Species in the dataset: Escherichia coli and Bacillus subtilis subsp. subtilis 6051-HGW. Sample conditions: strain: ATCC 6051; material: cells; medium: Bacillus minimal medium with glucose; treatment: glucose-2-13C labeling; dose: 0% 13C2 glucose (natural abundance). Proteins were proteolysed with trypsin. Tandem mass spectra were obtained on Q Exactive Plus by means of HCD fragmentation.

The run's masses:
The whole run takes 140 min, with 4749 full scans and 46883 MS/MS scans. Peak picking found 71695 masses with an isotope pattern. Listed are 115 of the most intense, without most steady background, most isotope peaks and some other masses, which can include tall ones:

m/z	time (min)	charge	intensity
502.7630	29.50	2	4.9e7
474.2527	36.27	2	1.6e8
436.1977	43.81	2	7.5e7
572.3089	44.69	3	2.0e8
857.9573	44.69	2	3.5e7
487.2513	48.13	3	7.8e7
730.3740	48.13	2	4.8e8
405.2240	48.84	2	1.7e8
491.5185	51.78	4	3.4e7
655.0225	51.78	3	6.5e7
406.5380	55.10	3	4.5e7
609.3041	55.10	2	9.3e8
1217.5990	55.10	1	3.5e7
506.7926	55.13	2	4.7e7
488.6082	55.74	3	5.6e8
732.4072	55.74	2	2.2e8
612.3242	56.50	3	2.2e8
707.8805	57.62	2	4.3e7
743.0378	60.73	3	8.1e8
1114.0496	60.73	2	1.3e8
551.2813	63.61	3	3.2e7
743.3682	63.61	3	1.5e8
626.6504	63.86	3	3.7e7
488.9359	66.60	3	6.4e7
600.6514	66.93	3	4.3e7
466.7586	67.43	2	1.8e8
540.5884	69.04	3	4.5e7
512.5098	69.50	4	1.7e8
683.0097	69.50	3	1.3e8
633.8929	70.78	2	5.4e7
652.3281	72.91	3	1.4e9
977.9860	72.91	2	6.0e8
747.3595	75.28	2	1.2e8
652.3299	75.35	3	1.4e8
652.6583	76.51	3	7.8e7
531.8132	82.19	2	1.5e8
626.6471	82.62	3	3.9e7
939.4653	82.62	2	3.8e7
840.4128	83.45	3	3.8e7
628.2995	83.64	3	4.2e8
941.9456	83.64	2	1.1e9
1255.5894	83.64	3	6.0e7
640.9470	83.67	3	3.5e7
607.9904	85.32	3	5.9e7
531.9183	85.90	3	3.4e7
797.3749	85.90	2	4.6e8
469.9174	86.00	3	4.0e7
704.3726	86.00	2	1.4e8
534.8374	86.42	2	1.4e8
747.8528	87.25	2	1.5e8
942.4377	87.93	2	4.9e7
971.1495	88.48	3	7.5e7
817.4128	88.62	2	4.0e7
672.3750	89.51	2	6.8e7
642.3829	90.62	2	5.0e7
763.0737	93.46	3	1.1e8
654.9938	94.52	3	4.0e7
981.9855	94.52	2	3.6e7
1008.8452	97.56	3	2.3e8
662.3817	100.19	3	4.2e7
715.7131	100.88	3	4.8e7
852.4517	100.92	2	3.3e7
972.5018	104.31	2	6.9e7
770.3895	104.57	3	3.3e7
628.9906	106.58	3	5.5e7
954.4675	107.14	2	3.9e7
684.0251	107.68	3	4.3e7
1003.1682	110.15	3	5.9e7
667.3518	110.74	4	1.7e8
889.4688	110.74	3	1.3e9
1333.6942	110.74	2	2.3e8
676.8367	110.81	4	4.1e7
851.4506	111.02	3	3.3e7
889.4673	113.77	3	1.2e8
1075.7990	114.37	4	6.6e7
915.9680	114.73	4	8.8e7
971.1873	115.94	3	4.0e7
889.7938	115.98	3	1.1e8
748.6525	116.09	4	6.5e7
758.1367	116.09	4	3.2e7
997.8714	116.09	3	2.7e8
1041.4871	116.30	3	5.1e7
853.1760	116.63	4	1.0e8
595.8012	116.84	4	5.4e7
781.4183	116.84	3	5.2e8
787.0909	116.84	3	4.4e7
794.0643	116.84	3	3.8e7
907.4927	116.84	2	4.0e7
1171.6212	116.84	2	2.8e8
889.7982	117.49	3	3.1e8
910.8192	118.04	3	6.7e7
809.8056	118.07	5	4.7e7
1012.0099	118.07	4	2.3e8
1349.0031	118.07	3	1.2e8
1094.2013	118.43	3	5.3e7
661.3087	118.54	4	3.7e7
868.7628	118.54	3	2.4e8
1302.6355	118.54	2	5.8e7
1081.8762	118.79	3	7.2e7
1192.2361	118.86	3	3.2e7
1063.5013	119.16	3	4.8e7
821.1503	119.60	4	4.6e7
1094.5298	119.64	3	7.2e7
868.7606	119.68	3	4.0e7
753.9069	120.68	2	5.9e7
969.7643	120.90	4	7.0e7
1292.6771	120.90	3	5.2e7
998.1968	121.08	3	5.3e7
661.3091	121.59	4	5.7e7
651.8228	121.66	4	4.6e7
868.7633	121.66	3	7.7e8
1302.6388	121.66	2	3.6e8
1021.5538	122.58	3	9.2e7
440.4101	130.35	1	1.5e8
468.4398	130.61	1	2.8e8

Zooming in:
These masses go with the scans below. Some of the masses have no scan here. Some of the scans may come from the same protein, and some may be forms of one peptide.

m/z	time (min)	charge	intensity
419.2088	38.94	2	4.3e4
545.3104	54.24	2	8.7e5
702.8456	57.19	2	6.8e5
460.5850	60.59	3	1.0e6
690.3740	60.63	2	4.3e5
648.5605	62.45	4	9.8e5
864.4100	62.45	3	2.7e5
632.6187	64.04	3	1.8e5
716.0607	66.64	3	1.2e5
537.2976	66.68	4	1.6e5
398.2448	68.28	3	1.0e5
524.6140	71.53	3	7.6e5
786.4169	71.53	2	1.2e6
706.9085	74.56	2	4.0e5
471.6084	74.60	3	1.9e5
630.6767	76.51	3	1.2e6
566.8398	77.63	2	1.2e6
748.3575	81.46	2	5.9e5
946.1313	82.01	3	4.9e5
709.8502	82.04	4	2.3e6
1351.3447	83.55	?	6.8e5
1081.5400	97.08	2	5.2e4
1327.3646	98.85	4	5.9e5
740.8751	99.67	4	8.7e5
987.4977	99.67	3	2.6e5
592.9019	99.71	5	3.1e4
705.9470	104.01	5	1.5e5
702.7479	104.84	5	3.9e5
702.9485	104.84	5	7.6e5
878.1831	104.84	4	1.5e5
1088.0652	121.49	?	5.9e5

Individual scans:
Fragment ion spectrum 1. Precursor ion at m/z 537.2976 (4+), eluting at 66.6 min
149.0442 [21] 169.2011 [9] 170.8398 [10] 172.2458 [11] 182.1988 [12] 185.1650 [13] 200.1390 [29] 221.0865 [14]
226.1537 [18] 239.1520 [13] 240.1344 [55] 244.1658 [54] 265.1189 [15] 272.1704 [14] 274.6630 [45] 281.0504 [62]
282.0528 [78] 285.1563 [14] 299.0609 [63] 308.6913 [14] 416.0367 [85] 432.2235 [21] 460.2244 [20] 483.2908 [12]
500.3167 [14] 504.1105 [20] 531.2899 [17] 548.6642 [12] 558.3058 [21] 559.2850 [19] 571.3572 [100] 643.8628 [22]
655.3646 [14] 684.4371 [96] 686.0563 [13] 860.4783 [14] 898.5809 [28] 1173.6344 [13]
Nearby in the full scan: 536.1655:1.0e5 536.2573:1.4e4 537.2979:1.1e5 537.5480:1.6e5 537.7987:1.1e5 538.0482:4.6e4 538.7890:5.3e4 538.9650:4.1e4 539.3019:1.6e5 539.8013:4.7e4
Match: QKGYVLGNIDC[+57.0215]TIIAQKPK [0.90]
Annotated peaks:
y5+ 571.36
y6+ 684.44
b2-NH3+ 240.13
y2+ 244.17
y8+ 898.58
y11++ 643.86
b5-H2O+ 558.31
b4-NH3+ 460.22
b5-NH3+ 559.29
y2-H2O+ 226.15
y4+ 500.32
b8+ 860.48
internal-LGN 285.16
b2-H2O+ 239.15
y10+ 1173.63
y4-NH3+ 483.29

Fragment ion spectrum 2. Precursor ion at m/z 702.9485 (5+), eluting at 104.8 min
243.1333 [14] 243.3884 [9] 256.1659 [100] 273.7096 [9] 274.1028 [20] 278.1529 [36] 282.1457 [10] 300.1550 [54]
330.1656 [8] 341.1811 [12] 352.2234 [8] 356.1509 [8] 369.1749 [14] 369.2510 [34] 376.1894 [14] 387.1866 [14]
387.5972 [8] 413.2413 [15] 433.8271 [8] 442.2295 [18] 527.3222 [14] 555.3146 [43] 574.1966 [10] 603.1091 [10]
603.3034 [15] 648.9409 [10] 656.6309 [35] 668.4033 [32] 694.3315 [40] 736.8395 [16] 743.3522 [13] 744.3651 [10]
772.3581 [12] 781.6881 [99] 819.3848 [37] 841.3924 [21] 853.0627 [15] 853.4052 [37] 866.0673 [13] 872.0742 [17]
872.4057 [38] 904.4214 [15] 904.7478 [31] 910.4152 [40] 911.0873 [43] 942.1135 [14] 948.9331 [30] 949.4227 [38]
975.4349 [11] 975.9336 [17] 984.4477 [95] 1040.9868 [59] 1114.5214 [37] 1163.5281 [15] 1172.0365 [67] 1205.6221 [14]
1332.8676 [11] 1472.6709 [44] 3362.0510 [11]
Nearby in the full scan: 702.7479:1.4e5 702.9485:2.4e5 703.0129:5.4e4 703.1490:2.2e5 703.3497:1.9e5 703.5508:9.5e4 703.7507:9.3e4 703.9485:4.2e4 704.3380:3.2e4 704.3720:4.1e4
Match: AALIEGLLDGTIDFIATDHAPHTEEEKNTEMK as its M+1 isotope [0.99]
Annotated peaks:
b3+ 256.17
y20+++ 781.69
y17++ 984.45
y20++ 1172.04
y18++ 1040.99
internal-IEG 300.16
y12+ 1472.67
b6+ 555.31
y24+++ 910.42
y18+++ 694.33
y23+++ M+1 872.41
y21+++ 819.38
y19++ 1114.52
y2+ 278.15
y17+++ 656.63
b4+ 369.25
b7+ 668.40
y16++ 948.93
internal-DGT 274.10
y17-NH3++ 975.93
y23+++ 872.07
y12++ 736.84
internal-LIEG 413.24
y20-NH3++ 1163.53
y22+++ 853.06
internal-IE 243.13
internal-IDF 376.19
a6+ 527.32
internal-EEK-H2O 369.17
internal-EEK 387.19
y19+++ 743.35
y13++ 772.36
y17-H2O++ 975.43
internal-IEG-H2O 282.15
internal-TID 330.17

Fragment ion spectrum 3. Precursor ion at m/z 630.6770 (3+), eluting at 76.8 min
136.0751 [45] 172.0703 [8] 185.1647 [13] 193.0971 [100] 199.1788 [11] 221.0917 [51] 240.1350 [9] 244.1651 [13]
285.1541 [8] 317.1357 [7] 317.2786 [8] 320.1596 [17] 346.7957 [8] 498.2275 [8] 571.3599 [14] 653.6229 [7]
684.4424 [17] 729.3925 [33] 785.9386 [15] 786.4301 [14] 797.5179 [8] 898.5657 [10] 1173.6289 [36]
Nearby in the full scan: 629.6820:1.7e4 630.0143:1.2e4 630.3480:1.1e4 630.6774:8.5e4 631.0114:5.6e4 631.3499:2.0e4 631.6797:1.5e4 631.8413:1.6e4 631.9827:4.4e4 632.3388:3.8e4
Relative to scan 1, this peptide measures about 256.15 Da lighter. Shared peaks include that scan's y2+, y5+, y6+, y8+ and y10+.
Match: GYVLGNIDC[+57.0215]TIIAQKPK [0.99]
Annotated peaks:
a2+ 193.10
b2+ 221.09
Imm-Y 136.08
y10+ 1173.63
y13++ 729.39
b3+ 320.16
y6+ 684.44
y14++ 785.94
y5+ 571.36
y2+ 244.17
y8+ 898.57
internal-GN 172.07
internal-LGN 285.15
y7+ 797.52

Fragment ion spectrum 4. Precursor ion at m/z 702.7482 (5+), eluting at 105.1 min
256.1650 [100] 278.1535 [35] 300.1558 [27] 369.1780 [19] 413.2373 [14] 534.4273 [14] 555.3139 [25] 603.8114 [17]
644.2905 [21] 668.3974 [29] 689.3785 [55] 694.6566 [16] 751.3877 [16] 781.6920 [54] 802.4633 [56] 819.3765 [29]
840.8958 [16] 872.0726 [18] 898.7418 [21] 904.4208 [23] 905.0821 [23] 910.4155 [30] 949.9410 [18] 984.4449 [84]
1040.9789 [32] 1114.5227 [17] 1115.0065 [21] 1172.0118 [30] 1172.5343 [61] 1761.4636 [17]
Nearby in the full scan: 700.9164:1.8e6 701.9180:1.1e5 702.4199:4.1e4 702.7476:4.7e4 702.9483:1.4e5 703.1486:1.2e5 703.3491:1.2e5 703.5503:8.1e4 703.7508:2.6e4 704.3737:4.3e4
Match: AALIEGLLDGTIDFIATDHAPHTEEEKNTEMK [0.90]
Annotated peaks:
b3+ 256.17
y17++ 984.44
y20+++ 781.69
y2+ 278.15
y18++ 1040.98
y24+++ 910.42
y20++ 1172.01
y21+++ 819.38
b7+ 668.40
internal-IEG 300.16
b6+ 555.31
y23+++ 872.07
y19++ 1114.52
y14++ 840.90
internal-LIEG 413.24

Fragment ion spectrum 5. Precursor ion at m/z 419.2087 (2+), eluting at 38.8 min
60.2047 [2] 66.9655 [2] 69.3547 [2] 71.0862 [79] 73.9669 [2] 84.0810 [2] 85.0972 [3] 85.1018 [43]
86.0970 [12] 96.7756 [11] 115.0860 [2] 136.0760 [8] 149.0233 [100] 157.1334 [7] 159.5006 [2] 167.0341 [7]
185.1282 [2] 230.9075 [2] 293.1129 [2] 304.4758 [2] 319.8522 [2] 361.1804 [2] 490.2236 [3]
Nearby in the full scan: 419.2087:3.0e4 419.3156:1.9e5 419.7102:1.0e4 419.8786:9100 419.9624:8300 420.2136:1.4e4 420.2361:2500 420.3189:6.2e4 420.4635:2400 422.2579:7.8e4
Match: LAYEEGR [0.90]
Annotated peaks:
Imm-L/I 86.10
Imm-Y 136.08
a2+ 157.13
y4+ 490.22
b2+ 185.13
y3+ 361.18

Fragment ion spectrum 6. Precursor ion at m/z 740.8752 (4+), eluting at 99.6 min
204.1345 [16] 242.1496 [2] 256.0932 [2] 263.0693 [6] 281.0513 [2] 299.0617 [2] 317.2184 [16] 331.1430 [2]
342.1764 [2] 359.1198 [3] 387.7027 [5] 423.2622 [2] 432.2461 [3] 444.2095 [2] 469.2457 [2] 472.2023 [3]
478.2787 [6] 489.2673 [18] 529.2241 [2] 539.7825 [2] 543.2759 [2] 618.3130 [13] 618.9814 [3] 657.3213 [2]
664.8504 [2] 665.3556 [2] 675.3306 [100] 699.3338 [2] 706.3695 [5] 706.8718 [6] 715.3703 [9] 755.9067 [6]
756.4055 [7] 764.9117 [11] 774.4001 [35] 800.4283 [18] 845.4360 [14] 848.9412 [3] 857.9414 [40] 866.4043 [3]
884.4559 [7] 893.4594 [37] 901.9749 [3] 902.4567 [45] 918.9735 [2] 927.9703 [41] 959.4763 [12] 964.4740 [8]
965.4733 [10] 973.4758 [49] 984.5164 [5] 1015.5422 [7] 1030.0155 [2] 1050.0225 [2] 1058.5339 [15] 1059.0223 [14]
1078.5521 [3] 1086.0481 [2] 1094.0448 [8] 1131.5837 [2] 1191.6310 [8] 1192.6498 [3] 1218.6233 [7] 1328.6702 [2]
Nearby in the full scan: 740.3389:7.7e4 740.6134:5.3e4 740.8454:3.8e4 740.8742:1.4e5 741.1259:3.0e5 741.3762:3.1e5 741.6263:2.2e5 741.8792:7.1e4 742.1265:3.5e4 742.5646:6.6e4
Match: GLLGHSDADVLLHTVADAC[+57.0215]LGAVGEGDIGK [0.99]
Annotated peaks:
y7+ 675.33
b19++ 973.48
y10+ 902.46
b17++ 857.94
b18++ 893.46
y8+ 774.40
b16++ 800.43
y5+ 489.27
y3+ 317.22
y2+ 204.13
b21++ 1058.53
y9+ 845.44
y6+ 618.31
b15++ 764.91
b10+ 965.47
b14++ 715.37
b19-H2O++ 964.47
b22++ 1094.04
b12+ 1191.63
b15-H2O++ M+1 756.41
y10-H2O+ 884.46
y11+ 1015.54
b15-H2O++ 755.91
b14-H2O++ M+1 706.87
b5+ 478.28
y8++ 387.70
b14-H2O++ 706.37
y4+ 432.25
b9+ 866.40
internal-GEGD 359.12
b11+ 1078.55
b17-H2O++ 848.94
internal-C[+57.0215]LG 331.14
b11++ 539.78
b13++ M+1 665.36
internal-LGA 242.15
b13++ 664.85
y7-H2O+ 657.32
b20++ 1030.02

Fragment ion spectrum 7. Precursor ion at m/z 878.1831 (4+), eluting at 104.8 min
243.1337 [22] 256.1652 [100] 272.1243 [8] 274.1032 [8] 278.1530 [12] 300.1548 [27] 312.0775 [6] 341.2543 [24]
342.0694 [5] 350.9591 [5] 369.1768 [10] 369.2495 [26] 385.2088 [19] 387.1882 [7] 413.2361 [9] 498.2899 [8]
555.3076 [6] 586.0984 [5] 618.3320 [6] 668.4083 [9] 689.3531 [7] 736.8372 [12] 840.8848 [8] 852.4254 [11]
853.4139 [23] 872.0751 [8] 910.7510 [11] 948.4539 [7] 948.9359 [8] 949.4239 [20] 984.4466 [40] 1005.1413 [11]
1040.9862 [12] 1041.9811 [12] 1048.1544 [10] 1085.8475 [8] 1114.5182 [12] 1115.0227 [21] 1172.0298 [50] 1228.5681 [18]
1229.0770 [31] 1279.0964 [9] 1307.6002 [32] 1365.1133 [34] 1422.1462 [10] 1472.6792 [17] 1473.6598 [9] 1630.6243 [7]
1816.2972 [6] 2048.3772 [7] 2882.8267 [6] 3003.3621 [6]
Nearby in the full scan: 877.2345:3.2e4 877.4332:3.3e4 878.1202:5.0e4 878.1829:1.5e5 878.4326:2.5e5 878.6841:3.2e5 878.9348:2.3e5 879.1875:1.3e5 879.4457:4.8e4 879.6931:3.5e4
Same neutral mass as scan 4, in a different charge state and at about the same time. Shared peaks include that scan's b7+, y2+, y14++, y17++, y18++, y19++, y20++ and y23+++.
Match: AALIEGLLDGTIDFIATDHAPHTEEEKNTEMK [0.99]
Annotated peaks:
b3+ 256.17
y20++ 1172.03
y17++ 984.45
y24++ 1365.11
y23++ 1307.60
y21++ M+1 1229.08
internal-IEG 300.15
b4+ 369.25
a4+ 341.25
internal-IE 243.13
y19++ M+1 1115.02
y21++ 1228.57
y12+ 1472.68
y12++ 736.84
y19++ 1114.52
y2+ 278.15
y18++ 1040.99
internal-EEK-H2O 369.18
internal-LIEG 413.24
b7+ 668.41
y22++ 1279.10
y14++ 840.88
y23+++ 872.08
b5+ 498.29
y16++ 948.94
internal-DGT 274.10
internal-EEK 387.19
b6+ 555.31

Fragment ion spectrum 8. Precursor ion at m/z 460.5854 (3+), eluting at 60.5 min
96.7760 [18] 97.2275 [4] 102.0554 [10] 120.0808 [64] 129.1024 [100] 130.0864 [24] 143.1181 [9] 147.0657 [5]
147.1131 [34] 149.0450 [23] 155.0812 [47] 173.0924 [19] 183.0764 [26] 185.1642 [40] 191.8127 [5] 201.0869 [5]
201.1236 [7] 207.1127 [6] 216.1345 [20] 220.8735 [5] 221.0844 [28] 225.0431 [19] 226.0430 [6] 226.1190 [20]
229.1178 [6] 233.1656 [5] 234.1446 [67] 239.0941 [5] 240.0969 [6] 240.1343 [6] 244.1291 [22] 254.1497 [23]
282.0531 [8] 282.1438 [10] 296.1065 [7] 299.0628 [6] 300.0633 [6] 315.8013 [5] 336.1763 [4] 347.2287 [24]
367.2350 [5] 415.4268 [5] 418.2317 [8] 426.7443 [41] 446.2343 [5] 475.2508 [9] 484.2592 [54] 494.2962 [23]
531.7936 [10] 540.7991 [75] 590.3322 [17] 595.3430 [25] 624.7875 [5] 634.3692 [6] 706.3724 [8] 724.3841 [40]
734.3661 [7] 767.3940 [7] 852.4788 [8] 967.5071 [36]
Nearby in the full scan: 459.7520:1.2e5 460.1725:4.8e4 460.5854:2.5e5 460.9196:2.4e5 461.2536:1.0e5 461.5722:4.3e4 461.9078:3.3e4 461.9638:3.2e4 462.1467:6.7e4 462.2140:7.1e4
Match: EAVIDKETFLSK [0.99]
Annotated peaks:
y1-H2O+ 129.10
y9++ 540.80
y2+ 234.14
Imm-F 120.08
y8++ 484.26
y7++ 426.74
y6+ 724.38
y8+ 967.51
y1+ 147.11
b2-H2O+ 183.08
y5+ 595.34
y3+ 347.23
y1-NH3+ 130.09
y4+ 494.30
internal-DK 244.13
y2-H2O+ 216.13
a2+ 173.09
y10++ 590.33
b3-H2O+ 282.14
a1+ 102.06
y9-H2O++ 531.79
y8-H2O++ 475.25
y7-NH3++ 418.23
y7+ 852.48
y6-H2O+ 706.37
internal-LS 201.12
b7-H2O+ 767.39
internal-ID 229.12
b2+ 201.09

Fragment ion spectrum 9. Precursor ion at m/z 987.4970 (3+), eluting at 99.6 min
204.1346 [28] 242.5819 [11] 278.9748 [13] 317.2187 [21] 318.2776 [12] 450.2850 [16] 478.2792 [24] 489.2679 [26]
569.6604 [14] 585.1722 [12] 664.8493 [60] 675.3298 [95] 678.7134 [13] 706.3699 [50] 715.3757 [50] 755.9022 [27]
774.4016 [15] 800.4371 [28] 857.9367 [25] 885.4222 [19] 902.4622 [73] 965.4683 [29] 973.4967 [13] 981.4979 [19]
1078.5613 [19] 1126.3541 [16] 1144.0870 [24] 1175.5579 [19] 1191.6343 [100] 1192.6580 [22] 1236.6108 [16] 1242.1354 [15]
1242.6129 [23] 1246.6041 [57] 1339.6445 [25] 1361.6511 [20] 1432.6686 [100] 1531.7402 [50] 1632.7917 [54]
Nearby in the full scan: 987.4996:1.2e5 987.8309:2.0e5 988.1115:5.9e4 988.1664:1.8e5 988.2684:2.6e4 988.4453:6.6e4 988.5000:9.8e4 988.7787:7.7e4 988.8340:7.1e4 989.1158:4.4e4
The same neutral mass as scan 6, at another charge and at about the same time. Shared peaks include that scan's b16++, b17++, y2+, y3+, y5+, y7+, y8+ and y10+.
Match: GLLGHSDADVLLHTVADAC[+57.0215]LGAVGEGDIGK [0.99]
Annotated peaks:
b12+ 1191.63
y15+ 1432.67
y7+ 675.33
y10+ 902.46
b13++ 664.85
y13+ 1246.60
y17+ 1632.79
y16+ 1531.74
b14++ 715.38
b14-H2O++ 706.37
b10+ 965.47
b16++ 800.44
y2+ 204.13
b15-H2O++ 755.90
y5+ 489.27
b17++ 857.94
b5+ 478.28
y3+ 317.22
y14+ 1361.65
precursor-H2O+++ 981.50
b11+ 1078.56
y12+ 1175.56
y18++ 885.42
a5+ 450.29
b25++ 1236.61
y8+ 774.40

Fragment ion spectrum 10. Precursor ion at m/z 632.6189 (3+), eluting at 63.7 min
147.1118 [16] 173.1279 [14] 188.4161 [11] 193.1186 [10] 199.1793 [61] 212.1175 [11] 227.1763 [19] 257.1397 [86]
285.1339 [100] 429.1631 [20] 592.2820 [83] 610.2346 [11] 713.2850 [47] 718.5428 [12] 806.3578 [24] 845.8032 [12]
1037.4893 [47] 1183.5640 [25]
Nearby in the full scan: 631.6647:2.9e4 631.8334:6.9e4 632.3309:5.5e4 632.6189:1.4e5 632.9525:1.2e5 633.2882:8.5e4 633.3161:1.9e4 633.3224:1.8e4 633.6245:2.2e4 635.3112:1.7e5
Match: HFPDTDPEFKDADSFK [0.60]
Annotated peaks:
b2+ 285.13
a2+ 257.14
y10++ 592.28
b6+ 713.29
y10+ 1183.56
y14++ 806.36
y1+ 147.11

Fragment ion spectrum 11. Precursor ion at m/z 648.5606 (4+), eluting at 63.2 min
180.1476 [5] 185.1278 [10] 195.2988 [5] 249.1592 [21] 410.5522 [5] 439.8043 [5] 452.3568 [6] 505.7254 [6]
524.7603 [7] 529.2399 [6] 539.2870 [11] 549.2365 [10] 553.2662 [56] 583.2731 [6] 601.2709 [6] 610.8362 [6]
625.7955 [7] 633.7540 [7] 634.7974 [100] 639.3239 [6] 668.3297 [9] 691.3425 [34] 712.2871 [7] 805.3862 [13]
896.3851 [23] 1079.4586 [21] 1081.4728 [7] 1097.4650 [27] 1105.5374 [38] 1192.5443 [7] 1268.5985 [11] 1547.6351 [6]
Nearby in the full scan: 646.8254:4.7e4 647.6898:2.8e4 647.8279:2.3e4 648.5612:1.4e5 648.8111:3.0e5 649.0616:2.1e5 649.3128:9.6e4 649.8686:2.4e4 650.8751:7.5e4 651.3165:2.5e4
Match: AIVAHC[+57.0215]EDNSLIYGGSVHEGTFSK [0.90]
Annotated peaks:
y12++ 634.80
y11++ 553.27
y11+ 1105.54
y13++ 691.34
b10+ 1097.47
b8+ 896.39
b10-H2O+ 1079.46
y7+ 805.39
y5+ 539.29
y12+ 1268.60
b10++ 549.24
b2+ 185.13
y6+ 668.33
b11-H2O+ 1192.54
y10++ 524.76
y12-H2O++ 625.80
b9++ 505.73

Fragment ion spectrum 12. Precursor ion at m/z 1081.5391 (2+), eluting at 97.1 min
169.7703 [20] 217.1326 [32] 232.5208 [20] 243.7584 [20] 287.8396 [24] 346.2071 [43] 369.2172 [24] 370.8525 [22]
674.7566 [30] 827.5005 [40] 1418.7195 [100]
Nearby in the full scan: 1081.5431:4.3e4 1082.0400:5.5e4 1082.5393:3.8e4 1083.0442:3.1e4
Match: NTPFNGISC[+57.0215]TGWPVATIAAGK [0.60]
Annotated peaks:
y14+ 1418.72
y4+ 346.21
y9+ 827.50

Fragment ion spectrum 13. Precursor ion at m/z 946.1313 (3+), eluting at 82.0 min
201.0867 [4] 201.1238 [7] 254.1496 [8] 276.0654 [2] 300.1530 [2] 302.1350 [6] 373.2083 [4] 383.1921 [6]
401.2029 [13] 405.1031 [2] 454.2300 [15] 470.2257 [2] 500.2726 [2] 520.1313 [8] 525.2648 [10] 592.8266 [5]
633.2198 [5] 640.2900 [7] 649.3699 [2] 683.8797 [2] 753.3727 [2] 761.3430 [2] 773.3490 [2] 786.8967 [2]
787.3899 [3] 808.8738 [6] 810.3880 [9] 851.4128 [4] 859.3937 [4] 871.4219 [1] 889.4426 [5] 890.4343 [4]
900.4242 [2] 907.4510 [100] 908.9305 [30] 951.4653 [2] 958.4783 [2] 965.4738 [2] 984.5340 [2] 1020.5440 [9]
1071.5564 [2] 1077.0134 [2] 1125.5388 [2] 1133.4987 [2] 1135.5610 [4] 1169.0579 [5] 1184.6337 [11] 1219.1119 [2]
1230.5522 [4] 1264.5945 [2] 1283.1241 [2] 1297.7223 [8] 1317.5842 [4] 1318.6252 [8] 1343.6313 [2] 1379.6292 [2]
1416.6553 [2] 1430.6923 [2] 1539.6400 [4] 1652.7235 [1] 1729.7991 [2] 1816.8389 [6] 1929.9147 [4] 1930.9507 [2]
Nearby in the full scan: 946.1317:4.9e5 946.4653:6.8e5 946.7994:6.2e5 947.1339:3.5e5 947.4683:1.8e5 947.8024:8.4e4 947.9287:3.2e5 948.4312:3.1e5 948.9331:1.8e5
Match: VTAEVSPHHLLLC[+57.0215]DEDIPGLDTNYK [0.99]
Annotated peaks:
y8+ 907.45
b16++ 908.93
y8++ 454.23
b4+ 401.20
b11+ 1184.63
y4+ 525.26
y9+ 1020.54
y7+ 810.39
b3-H2O+ 254.15
y23++ 1318.63
internal-C[+57.0215]DED 520.13
b12+ 1297.72
y5+ 640.29
b2+ 201.12
b4-H2O+ 383.19
internal-TAE 302.14
b16+ 1816.84
y20++ 1169.06
y8-H2O+ 889.44
b11++ 592.83
b17+ 1929.91
y8-NH3+ 890.43
a4+ 373.21
b15++ 851.41
y13+ 1539.64
internal-AE 201.09
y10+ 1135.56
b17++ 965.47
y12+ 1379.63
b5+ 500.27
y13-H2O++ 761.34
b14++ 786.90
y11+ 1264.59
y18++ 1077.01
b12++ 649.37
y22++ 1283.12
y19++ 1125.54
b9+ 958.48
b10+ 1071.56
internal-C[+57.0215]DE 405.10
internal-AEV 300.15
internal-C[+57.0215]D 276.07
y6+ 753.37
y14+ 1652.72

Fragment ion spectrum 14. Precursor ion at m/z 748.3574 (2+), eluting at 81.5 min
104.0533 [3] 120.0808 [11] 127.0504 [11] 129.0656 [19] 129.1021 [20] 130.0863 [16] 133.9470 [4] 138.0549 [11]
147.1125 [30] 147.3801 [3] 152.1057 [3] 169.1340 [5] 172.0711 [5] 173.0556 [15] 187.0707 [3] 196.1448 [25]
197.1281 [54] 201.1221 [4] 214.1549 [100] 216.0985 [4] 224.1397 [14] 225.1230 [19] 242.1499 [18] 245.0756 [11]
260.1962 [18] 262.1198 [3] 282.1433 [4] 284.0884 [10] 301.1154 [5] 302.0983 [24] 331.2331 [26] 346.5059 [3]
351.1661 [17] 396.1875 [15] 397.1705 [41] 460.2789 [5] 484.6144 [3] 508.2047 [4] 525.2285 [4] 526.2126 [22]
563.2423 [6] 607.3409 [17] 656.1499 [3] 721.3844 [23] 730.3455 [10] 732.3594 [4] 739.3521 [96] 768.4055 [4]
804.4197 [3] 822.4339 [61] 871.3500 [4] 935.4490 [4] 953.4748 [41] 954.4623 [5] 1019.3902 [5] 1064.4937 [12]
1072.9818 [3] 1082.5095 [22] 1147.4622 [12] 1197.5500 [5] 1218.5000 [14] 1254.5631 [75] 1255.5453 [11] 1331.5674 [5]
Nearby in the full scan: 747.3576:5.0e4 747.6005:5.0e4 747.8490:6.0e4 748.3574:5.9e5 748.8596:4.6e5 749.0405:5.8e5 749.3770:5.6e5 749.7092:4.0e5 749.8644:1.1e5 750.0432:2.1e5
Match: QIGDEMTNFEALK [0.99]
Annotated peaks:
a2+ 214.15
precursor-H2O++ 739.35
y11+ 1254.56
y7+ 822.43
y8+ 953.47
b4-NH3+ 397.17
y1+ 147.11
y3+ 331.23
internal-GDE 302.10
y6+ 721.38
y9+ 1082.51
b5-NH3+ 526.21
y1-H2O+ 129.10
b2-NH3+ 225.12
b2+ 242.15
y2+ 260.20
y5+ 607.34
y1-NH3+ 130.09
b4-H2O+ 396.19
internal-GD 173.06
b11-H2O+ 1218.50
b2-H2O+ 224.14
b10-H2O+ 1147.46
internal-DE 245.08
Imm-F 120.08
internal-GDE-H2O 284.09
y10+ 1197.55
y4+ 460.28
b3-NH3+ 282.14
internal-TN 216.10
b5-H2O+ 525.23
b8-H2O+ 871.35
y7-H2O+ 804.42
internal-NF 262.12
Imm-M 104.05

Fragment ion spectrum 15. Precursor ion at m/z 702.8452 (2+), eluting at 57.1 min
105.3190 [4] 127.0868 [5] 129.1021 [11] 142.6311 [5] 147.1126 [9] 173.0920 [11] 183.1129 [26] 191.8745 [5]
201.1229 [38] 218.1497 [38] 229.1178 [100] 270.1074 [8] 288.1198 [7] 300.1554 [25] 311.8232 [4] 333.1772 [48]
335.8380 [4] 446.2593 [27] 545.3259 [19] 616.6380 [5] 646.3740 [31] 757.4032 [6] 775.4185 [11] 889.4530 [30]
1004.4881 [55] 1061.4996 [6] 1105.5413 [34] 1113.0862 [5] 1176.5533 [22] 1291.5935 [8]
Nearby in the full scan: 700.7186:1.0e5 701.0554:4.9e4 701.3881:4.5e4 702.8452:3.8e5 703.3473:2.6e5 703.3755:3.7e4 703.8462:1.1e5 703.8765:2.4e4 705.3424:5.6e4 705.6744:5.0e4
Match: LDATDNETVIDAK [0.99]
Annotated peaks:
b2+ 229.12
y9+ 1004.49
y3+ 333.18
y2+ 218.15
a2+ 201.12
y10+ 1105.54
y6+ 646.37
y8+ 889.45
y4+ 446.26
b3+ 300.16
y5+ 545.33
y1-H2O+ 129.10
y7+ 775.42
internal-AT 173.09
y1+ 147.11
internal-DAT-H2O 270.11
y12+ 1291.59
internal-DAT 288.12
y7-H2O+ 757.40

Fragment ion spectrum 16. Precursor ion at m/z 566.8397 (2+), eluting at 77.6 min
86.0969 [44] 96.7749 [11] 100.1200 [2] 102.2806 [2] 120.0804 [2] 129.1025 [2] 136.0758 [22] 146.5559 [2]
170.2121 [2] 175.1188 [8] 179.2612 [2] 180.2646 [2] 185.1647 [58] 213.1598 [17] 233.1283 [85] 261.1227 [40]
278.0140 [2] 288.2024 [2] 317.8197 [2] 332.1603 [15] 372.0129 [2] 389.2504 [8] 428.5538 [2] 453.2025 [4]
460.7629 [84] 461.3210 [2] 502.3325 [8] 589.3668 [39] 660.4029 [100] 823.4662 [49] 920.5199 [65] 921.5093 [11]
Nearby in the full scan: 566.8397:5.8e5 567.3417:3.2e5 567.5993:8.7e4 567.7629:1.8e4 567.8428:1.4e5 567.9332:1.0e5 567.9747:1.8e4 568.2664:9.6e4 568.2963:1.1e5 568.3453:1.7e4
Match: VLPYASITIR [0.99]
Annotated peaks:
y6+ 660.40
internal-PY-CO 233.13
y8++ 460.76
y8+ 920.52
a2+ 185.16
y7+ 823.47
Imm-L/I 86.10
internal-PY 261.12
y5+ 589.37
Imm-Y 136.08
b2+ 213.16
internal-PYA 332.16
y1+ 175.12
y4+ 502.33
y3+ 389.25
y2+ 288.20

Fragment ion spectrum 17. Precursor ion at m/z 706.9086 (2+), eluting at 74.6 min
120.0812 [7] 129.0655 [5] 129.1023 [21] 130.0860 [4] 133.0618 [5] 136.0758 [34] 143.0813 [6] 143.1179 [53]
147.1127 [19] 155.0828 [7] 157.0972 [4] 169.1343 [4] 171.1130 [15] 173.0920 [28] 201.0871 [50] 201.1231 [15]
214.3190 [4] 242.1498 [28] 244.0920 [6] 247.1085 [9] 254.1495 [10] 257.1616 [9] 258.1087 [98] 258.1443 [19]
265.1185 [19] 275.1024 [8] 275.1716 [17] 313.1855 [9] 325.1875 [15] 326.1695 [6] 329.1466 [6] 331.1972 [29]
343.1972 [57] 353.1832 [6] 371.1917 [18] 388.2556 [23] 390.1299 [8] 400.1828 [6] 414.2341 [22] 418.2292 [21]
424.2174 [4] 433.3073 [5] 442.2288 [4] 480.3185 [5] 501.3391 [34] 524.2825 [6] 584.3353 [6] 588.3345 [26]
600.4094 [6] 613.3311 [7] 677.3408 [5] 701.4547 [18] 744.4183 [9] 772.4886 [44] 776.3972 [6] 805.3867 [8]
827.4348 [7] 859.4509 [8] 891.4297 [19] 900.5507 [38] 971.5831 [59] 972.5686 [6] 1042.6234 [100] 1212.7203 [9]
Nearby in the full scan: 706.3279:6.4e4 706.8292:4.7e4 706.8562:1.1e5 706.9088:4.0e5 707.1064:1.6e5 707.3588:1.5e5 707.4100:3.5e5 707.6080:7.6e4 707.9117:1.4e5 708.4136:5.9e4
Match: AEGIAAQATVLIQK [0.99]
Annotated peaks:
y10+ 1042.62
b3+ 258.11
y9+ 971.58
a4+ 343.20
internal-GI-CO 143.12
b2+ 201.09
y7+ 772.49
y8+ 900.55
y4+ 501.34
internal-IQ 242.15
a2+ 173.09
y3+ 388.26
a5+ 414.23
y1-H2O+ 129.10
y1+ 147.11
y2-NH3+ 258.14
b4+ 371.19
y6+ 701.45
y2+ 275.17
internal-TV 201.12
internal-GI 171.11
y12+ 1212.72
y2-H2O+ 257.16
internal-GIAA 313.19
y5+ 600.41
internal-AA 143.08
b4-H2O+ 353.18
b5+ 442.23
y1-NH3+ 130.09
b5-H2O+ 424.22

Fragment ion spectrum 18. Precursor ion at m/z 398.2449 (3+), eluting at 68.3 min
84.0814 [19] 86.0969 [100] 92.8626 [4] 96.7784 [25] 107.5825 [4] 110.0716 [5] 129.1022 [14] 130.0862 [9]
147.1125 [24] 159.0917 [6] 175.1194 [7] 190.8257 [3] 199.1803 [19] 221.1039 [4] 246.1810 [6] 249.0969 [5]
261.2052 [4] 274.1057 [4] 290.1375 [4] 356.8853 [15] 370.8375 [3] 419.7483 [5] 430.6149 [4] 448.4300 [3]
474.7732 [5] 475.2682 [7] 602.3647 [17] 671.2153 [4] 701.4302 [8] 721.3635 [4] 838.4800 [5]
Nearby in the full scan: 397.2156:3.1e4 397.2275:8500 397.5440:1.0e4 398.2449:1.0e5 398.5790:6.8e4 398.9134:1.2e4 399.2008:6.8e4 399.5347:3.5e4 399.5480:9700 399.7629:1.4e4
Match: LLQHVWGIVK [0.99]
Annotated peaks:
Imm-L/I 86.10
y1+ 147.11
a2+ 199.18
Imm-K-NH3 84.08
y5+ 602.36
y1-H2O+ 129.10
y1-NH3+ 130.09
y6+ 701.43
b4-NH3+ 475.27
Imm-W 159.09
y2+ 246.18
Imm-H 110.07
y7+ 838.48
y7++ 419.75

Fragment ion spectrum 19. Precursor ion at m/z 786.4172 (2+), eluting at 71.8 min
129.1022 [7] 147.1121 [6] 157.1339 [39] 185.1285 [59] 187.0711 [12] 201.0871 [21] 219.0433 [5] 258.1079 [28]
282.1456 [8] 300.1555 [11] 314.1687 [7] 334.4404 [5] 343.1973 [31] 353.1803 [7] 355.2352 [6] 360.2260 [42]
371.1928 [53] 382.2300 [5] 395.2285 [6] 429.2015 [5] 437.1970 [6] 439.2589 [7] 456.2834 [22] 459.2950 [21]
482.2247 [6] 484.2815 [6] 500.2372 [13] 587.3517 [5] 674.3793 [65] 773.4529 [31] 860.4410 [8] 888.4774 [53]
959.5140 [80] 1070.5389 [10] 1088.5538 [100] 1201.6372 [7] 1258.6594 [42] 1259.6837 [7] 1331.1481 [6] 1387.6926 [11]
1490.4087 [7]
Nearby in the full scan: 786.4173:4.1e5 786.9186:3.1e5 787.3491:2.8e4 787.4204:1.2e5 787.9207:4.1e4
Match: IAEGLEADVSQVNVK [0.99]
Annotated peaks:
y10+ 1088.55
y9+ 959.51
y6+ 674.38
b2+ 185.13
y8+ 888.48
b4+ 371.19
y3+ 360.23
y12+ 1258.66
a2+ 157.13
y7+ 773.45
y3-NH3+ 343.20
internal-AEG 258.11
a5+ 456.28
internal-AE 201.09
y4+ 459.30
internal-EG 187.07
y13+ 1387.69
internal-EGL 300.16
y10-H2O+ 1070.54
internal-EGL-H2O 282.15
y11+ 1201.64
y1-H2O+ 129.10
b3+ 314.17
b4-H2O+ 353.18
y1+ 147.11
b5+ 484.28
y5+ 587.35

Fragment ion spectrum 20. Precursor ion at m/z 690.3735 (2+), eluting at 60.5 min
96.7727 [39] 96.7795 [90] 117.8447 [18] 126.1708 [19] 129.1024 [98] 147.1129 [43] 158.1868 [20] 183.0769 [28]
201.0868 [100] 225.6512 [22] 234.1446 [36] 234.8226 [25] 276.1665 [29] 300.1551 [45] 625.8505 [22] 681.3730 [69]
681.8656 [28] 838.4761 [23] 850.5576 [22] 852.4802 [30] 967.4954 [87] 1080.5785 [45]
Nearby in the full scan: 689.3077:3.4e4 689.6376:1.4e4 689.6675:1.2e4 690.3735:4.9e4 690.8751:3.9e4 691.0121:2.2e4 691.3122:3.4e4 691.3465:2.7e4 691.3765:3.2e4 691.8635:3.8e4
Same neutral mass as scan 8, at another charge and at about the same time. The peaks in common include that scan's b2+, y1+, y2+ and y7+.
Match: EAVIDKETFLSK [0.99]
Annotated peaks:
b2+ 201.09
y1-H2O+ 129.10
precursor-H2O++ 681.37
b3+ 300.16
y1+ 147.11
y2+ 234.14
y7+ 852.48
precursor-NH3++ 681.87
b2-H2O+ 183.08
y11++ 625.85

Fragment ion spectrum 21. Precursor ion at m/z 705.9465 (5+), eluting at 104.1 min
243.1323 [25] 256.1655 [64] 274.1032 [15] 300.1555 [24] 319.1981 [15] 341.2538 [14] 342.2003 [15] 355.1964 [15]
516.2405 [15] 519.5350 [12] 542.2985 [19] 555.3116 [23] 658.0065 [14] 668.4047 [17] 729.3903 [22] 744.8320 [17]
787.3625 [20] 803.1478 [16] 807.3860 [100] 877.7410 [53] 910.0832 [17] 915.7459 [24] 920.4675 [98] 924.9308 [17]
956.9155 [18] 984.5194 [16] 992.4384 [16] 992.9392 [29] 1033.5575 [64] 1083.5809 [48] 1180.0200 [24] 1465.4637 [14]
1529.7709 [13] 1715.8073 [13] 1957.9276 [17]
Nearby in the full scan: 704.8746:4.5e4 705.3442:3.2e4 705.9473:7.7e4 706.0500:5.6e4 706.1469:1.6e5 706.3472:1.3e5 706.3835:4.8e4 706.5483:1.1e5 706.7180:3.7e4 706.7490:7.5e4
Relative to scan 4, this peptide measures about 15.99 Da heavier. The peaks in common include that scan's b3+, b6+ and b7+. Shifted by that mass, divided by the ion's charge: scan 4's y17++ to 992.44, y20++ to 1180.02, y24+++ to 915.75.
Match: AALIEGLLDGTIDFIATDHAPHTEEEKNTEM[+15.9949]K [0.90]
Annotated peaks:
b3+ 256.17
y17++ M+1 992.94
y20++ 1180.02
y24+++ 915.75
internal-IEG 300.16
b6+ 555.31
y16++ 956.92
y12++ 744.83
b7+ 668.40
y17++ 992.44
internal-LLD 342.20
internal-DGT 274.10
Probable co-eluting peptide: FKQEPVPSAVILDMLETAK, 3+, precursor 706.05. Ions: y3+ 319.20, b6+ 729.39, y7+ 807.39, y8+ 920.47, y9+ 1033.56, b10+ 1083.58

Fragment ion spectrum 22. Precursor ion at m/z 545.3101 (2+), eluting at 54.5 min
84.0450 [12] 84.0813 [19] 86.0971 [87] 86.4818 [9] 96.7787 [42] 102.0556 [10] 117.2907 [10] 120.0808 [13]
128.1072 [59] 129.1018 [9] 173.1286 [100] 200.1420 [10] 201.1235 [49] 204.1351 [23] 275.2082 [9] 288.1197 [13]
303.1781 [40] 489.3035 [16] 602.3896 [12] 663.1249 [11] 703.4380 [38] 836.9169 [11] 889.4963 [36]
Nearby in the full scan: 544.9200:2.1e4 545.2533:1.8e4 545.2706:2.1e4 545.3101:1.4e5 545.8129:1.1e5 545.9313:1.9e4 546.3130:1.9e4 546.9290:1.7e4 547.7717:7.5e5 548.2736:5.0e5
Match: VTGETITAIGK [0.99]
Annotated peaks:
a2+ 173.13
Imm-L/I 86.10
b2+ 201.12
y7+ 703.44
y9+ 889.50
y2+ 204.14
Imm-K-NH3 84.08
y5+ 489.30
internal-TGE 288.12
y6+ 602.39
Imm-E-H2O 84.05
Imm-E 102.06
y1-H2O+ 129.10

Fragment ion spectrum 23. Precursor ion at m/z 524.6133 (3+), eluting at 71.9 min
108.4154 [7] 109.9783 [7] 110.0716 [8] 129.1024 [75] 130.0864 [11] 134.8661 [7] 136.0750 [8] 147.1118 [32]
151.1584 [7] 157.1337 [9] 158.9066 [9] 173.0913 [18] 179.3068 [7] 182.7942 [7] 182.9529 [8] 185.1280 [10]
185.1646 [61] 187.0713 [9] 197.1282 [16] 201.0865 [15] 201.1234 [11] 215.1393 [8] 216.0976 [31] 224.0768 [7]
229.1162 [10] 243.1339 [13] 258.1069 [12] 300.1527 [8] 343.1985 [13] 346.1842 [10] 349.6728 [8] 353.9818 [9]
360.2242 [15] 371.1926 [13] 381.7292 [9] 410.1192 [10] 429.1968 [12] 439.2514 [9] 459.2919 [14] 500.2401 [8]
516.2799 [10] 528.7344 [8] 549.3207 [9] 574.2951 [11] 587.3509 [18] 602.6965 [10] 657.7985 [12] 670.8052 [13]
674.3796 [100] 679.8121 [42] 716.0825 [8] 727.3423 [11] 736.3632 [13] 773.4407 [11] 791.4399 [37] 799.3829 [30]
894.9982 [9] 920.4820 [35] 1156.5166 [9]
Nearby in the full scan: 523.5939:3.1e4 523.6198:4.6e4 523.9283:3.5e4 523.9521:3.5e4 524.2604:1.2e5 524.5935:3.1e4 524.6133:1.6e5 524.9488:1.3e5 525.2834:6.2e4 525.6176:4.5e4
Same neutral mass as scan 19, at another charge and at about the same time. Shared peaks include that scan's b2+, b4+, y1+, y3+, y4+, y5+ and y6+.
Match: IAEGLEADVSQVNVK [0.99]
Annotated peaks:
y6+ 674.38
y1-H2O+ 129.10
y1+ 147.11
b8+ 799.38
y5+ 587.35
y3+ 360.22
y4+ 459.29
b4+ 371.19
y3-NH3+ 343.20
internal-EGLE 429.20
internal-AEG 258.11
y1-NH3+ 130.09
b2+ 185.13
a2+ 157.13
internal-EGL 300.15

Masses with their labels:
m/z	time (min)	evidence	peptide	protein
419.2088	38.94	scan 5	LAYEEGR	pyrC
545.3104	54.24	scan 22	VTGETITAIGK	pyrC
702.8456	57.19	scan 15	LDATDNETVIDAK	pyrC
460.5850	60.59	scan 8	EAVIDKETFLSK	pyrC
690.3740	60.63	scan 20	EAVIDKETFLSK	pyrC
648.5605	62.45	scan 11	AIVAHC[+57.0215]EDNSLIYGGSVHEGTFSK	pyrC
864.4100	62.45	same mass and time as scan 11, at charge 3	AIVAHC[+57.0215]EDNSLIYGGSVHEGTFSK	pyrC
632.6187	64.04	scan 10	HFPDTDPEFKDADSFK (uncertain)	ispF, if the peptide is right
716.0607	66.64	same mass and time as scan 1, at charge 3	QKGYVLGNIDC[+57.0215]TIIAQKPK	ispF
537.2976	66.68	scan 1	QKGYVLGNIDC[+57.0215]TIIAQKPK	ispF
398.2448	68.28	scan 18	LLQHVWGIVK	ispF
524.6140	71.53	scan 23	IAEGLEADVSQVNVK	ispF
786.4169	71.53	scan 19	IAEGLEADVSQVNVK	ispF
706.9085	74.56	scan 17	AEGIAAQATVLIQK	ispF
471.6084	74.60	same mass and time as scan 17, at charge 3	AEGIAAQATVLIQK	ispF
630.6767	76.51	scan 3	GYVLGNIDC[+57.0215]TIIAQKPK	ispF
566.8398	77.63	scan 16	VLPYASITIR	pyrC
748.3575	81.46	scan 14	QIGDEMTNFEALK	pyrC
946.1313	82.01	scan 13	VTAEVSPHHLLLC[+57.0215]DEDIPGLDTNYK	pyrC
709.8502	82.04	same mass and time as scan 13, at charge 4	VTAEVSPHHLLLC[+57.0215]DEDIPGLDTNYK	pyrC
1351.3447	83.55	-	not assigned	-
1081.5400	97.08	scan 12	NTPFNGISC[+57.0215]TGWPVATIAAGK (uncertain)	pyrC, if the peptide is right
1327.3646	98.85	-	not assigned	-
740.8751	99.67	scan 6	GLLGHSDADVLLHTVADAC[+57.0215]LGAVGEGDIGK	ispF
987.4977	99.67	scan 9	GLLGHSDADVLLHTVADAC[+57.0215]LGAVGEGDIGK	ispF
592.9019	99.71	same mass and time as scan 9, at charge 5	GLLGHSDADVLLHTVADAC[+57.0215]LGAVGEGDIGK	ispF
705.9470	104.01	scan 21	AALIEGLLDGTIDFIATDHAPHTEEEKNTEM[+15.9949]K	pyrC
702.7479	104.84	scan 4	AALIEGLLDGTIDFIATDHAPHTEEEKNTEMK	pyrC
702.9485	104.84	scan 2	AALIEGLLDGTIDFIATDHAPHTEEEKNTEMK as its M+1 isotope	pyrC
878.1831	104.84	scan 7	AALIEGLLDGTIDFIATDHAPHTEEEKNTEMK	pyrC
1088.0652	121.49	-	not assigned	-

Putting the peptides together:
- Scans 1, 3, 6, 9, 17, 18, 19 and 23: 6 peptides of 2-C-methyl-D-erythritol 2,4-cyclodiphosphate synthase (ispF, Q06756). These scans cover residues 31-60, 77-105, 117-131 and 144-157 of its 158 residues. Scan 10 may belong here too.
- Scans 2, 4, 5, 7, 8, 11, 13, 14, 15, 16, 20, 21 and 22: 9 peptides of Dihydroorotase (pyrC, P25995). These scans cover residues 24-47, 119-141, 174-197, 251-275, 287-318, 384-395 and 419-425 of its 428 residues. Scan 12 may belong here too.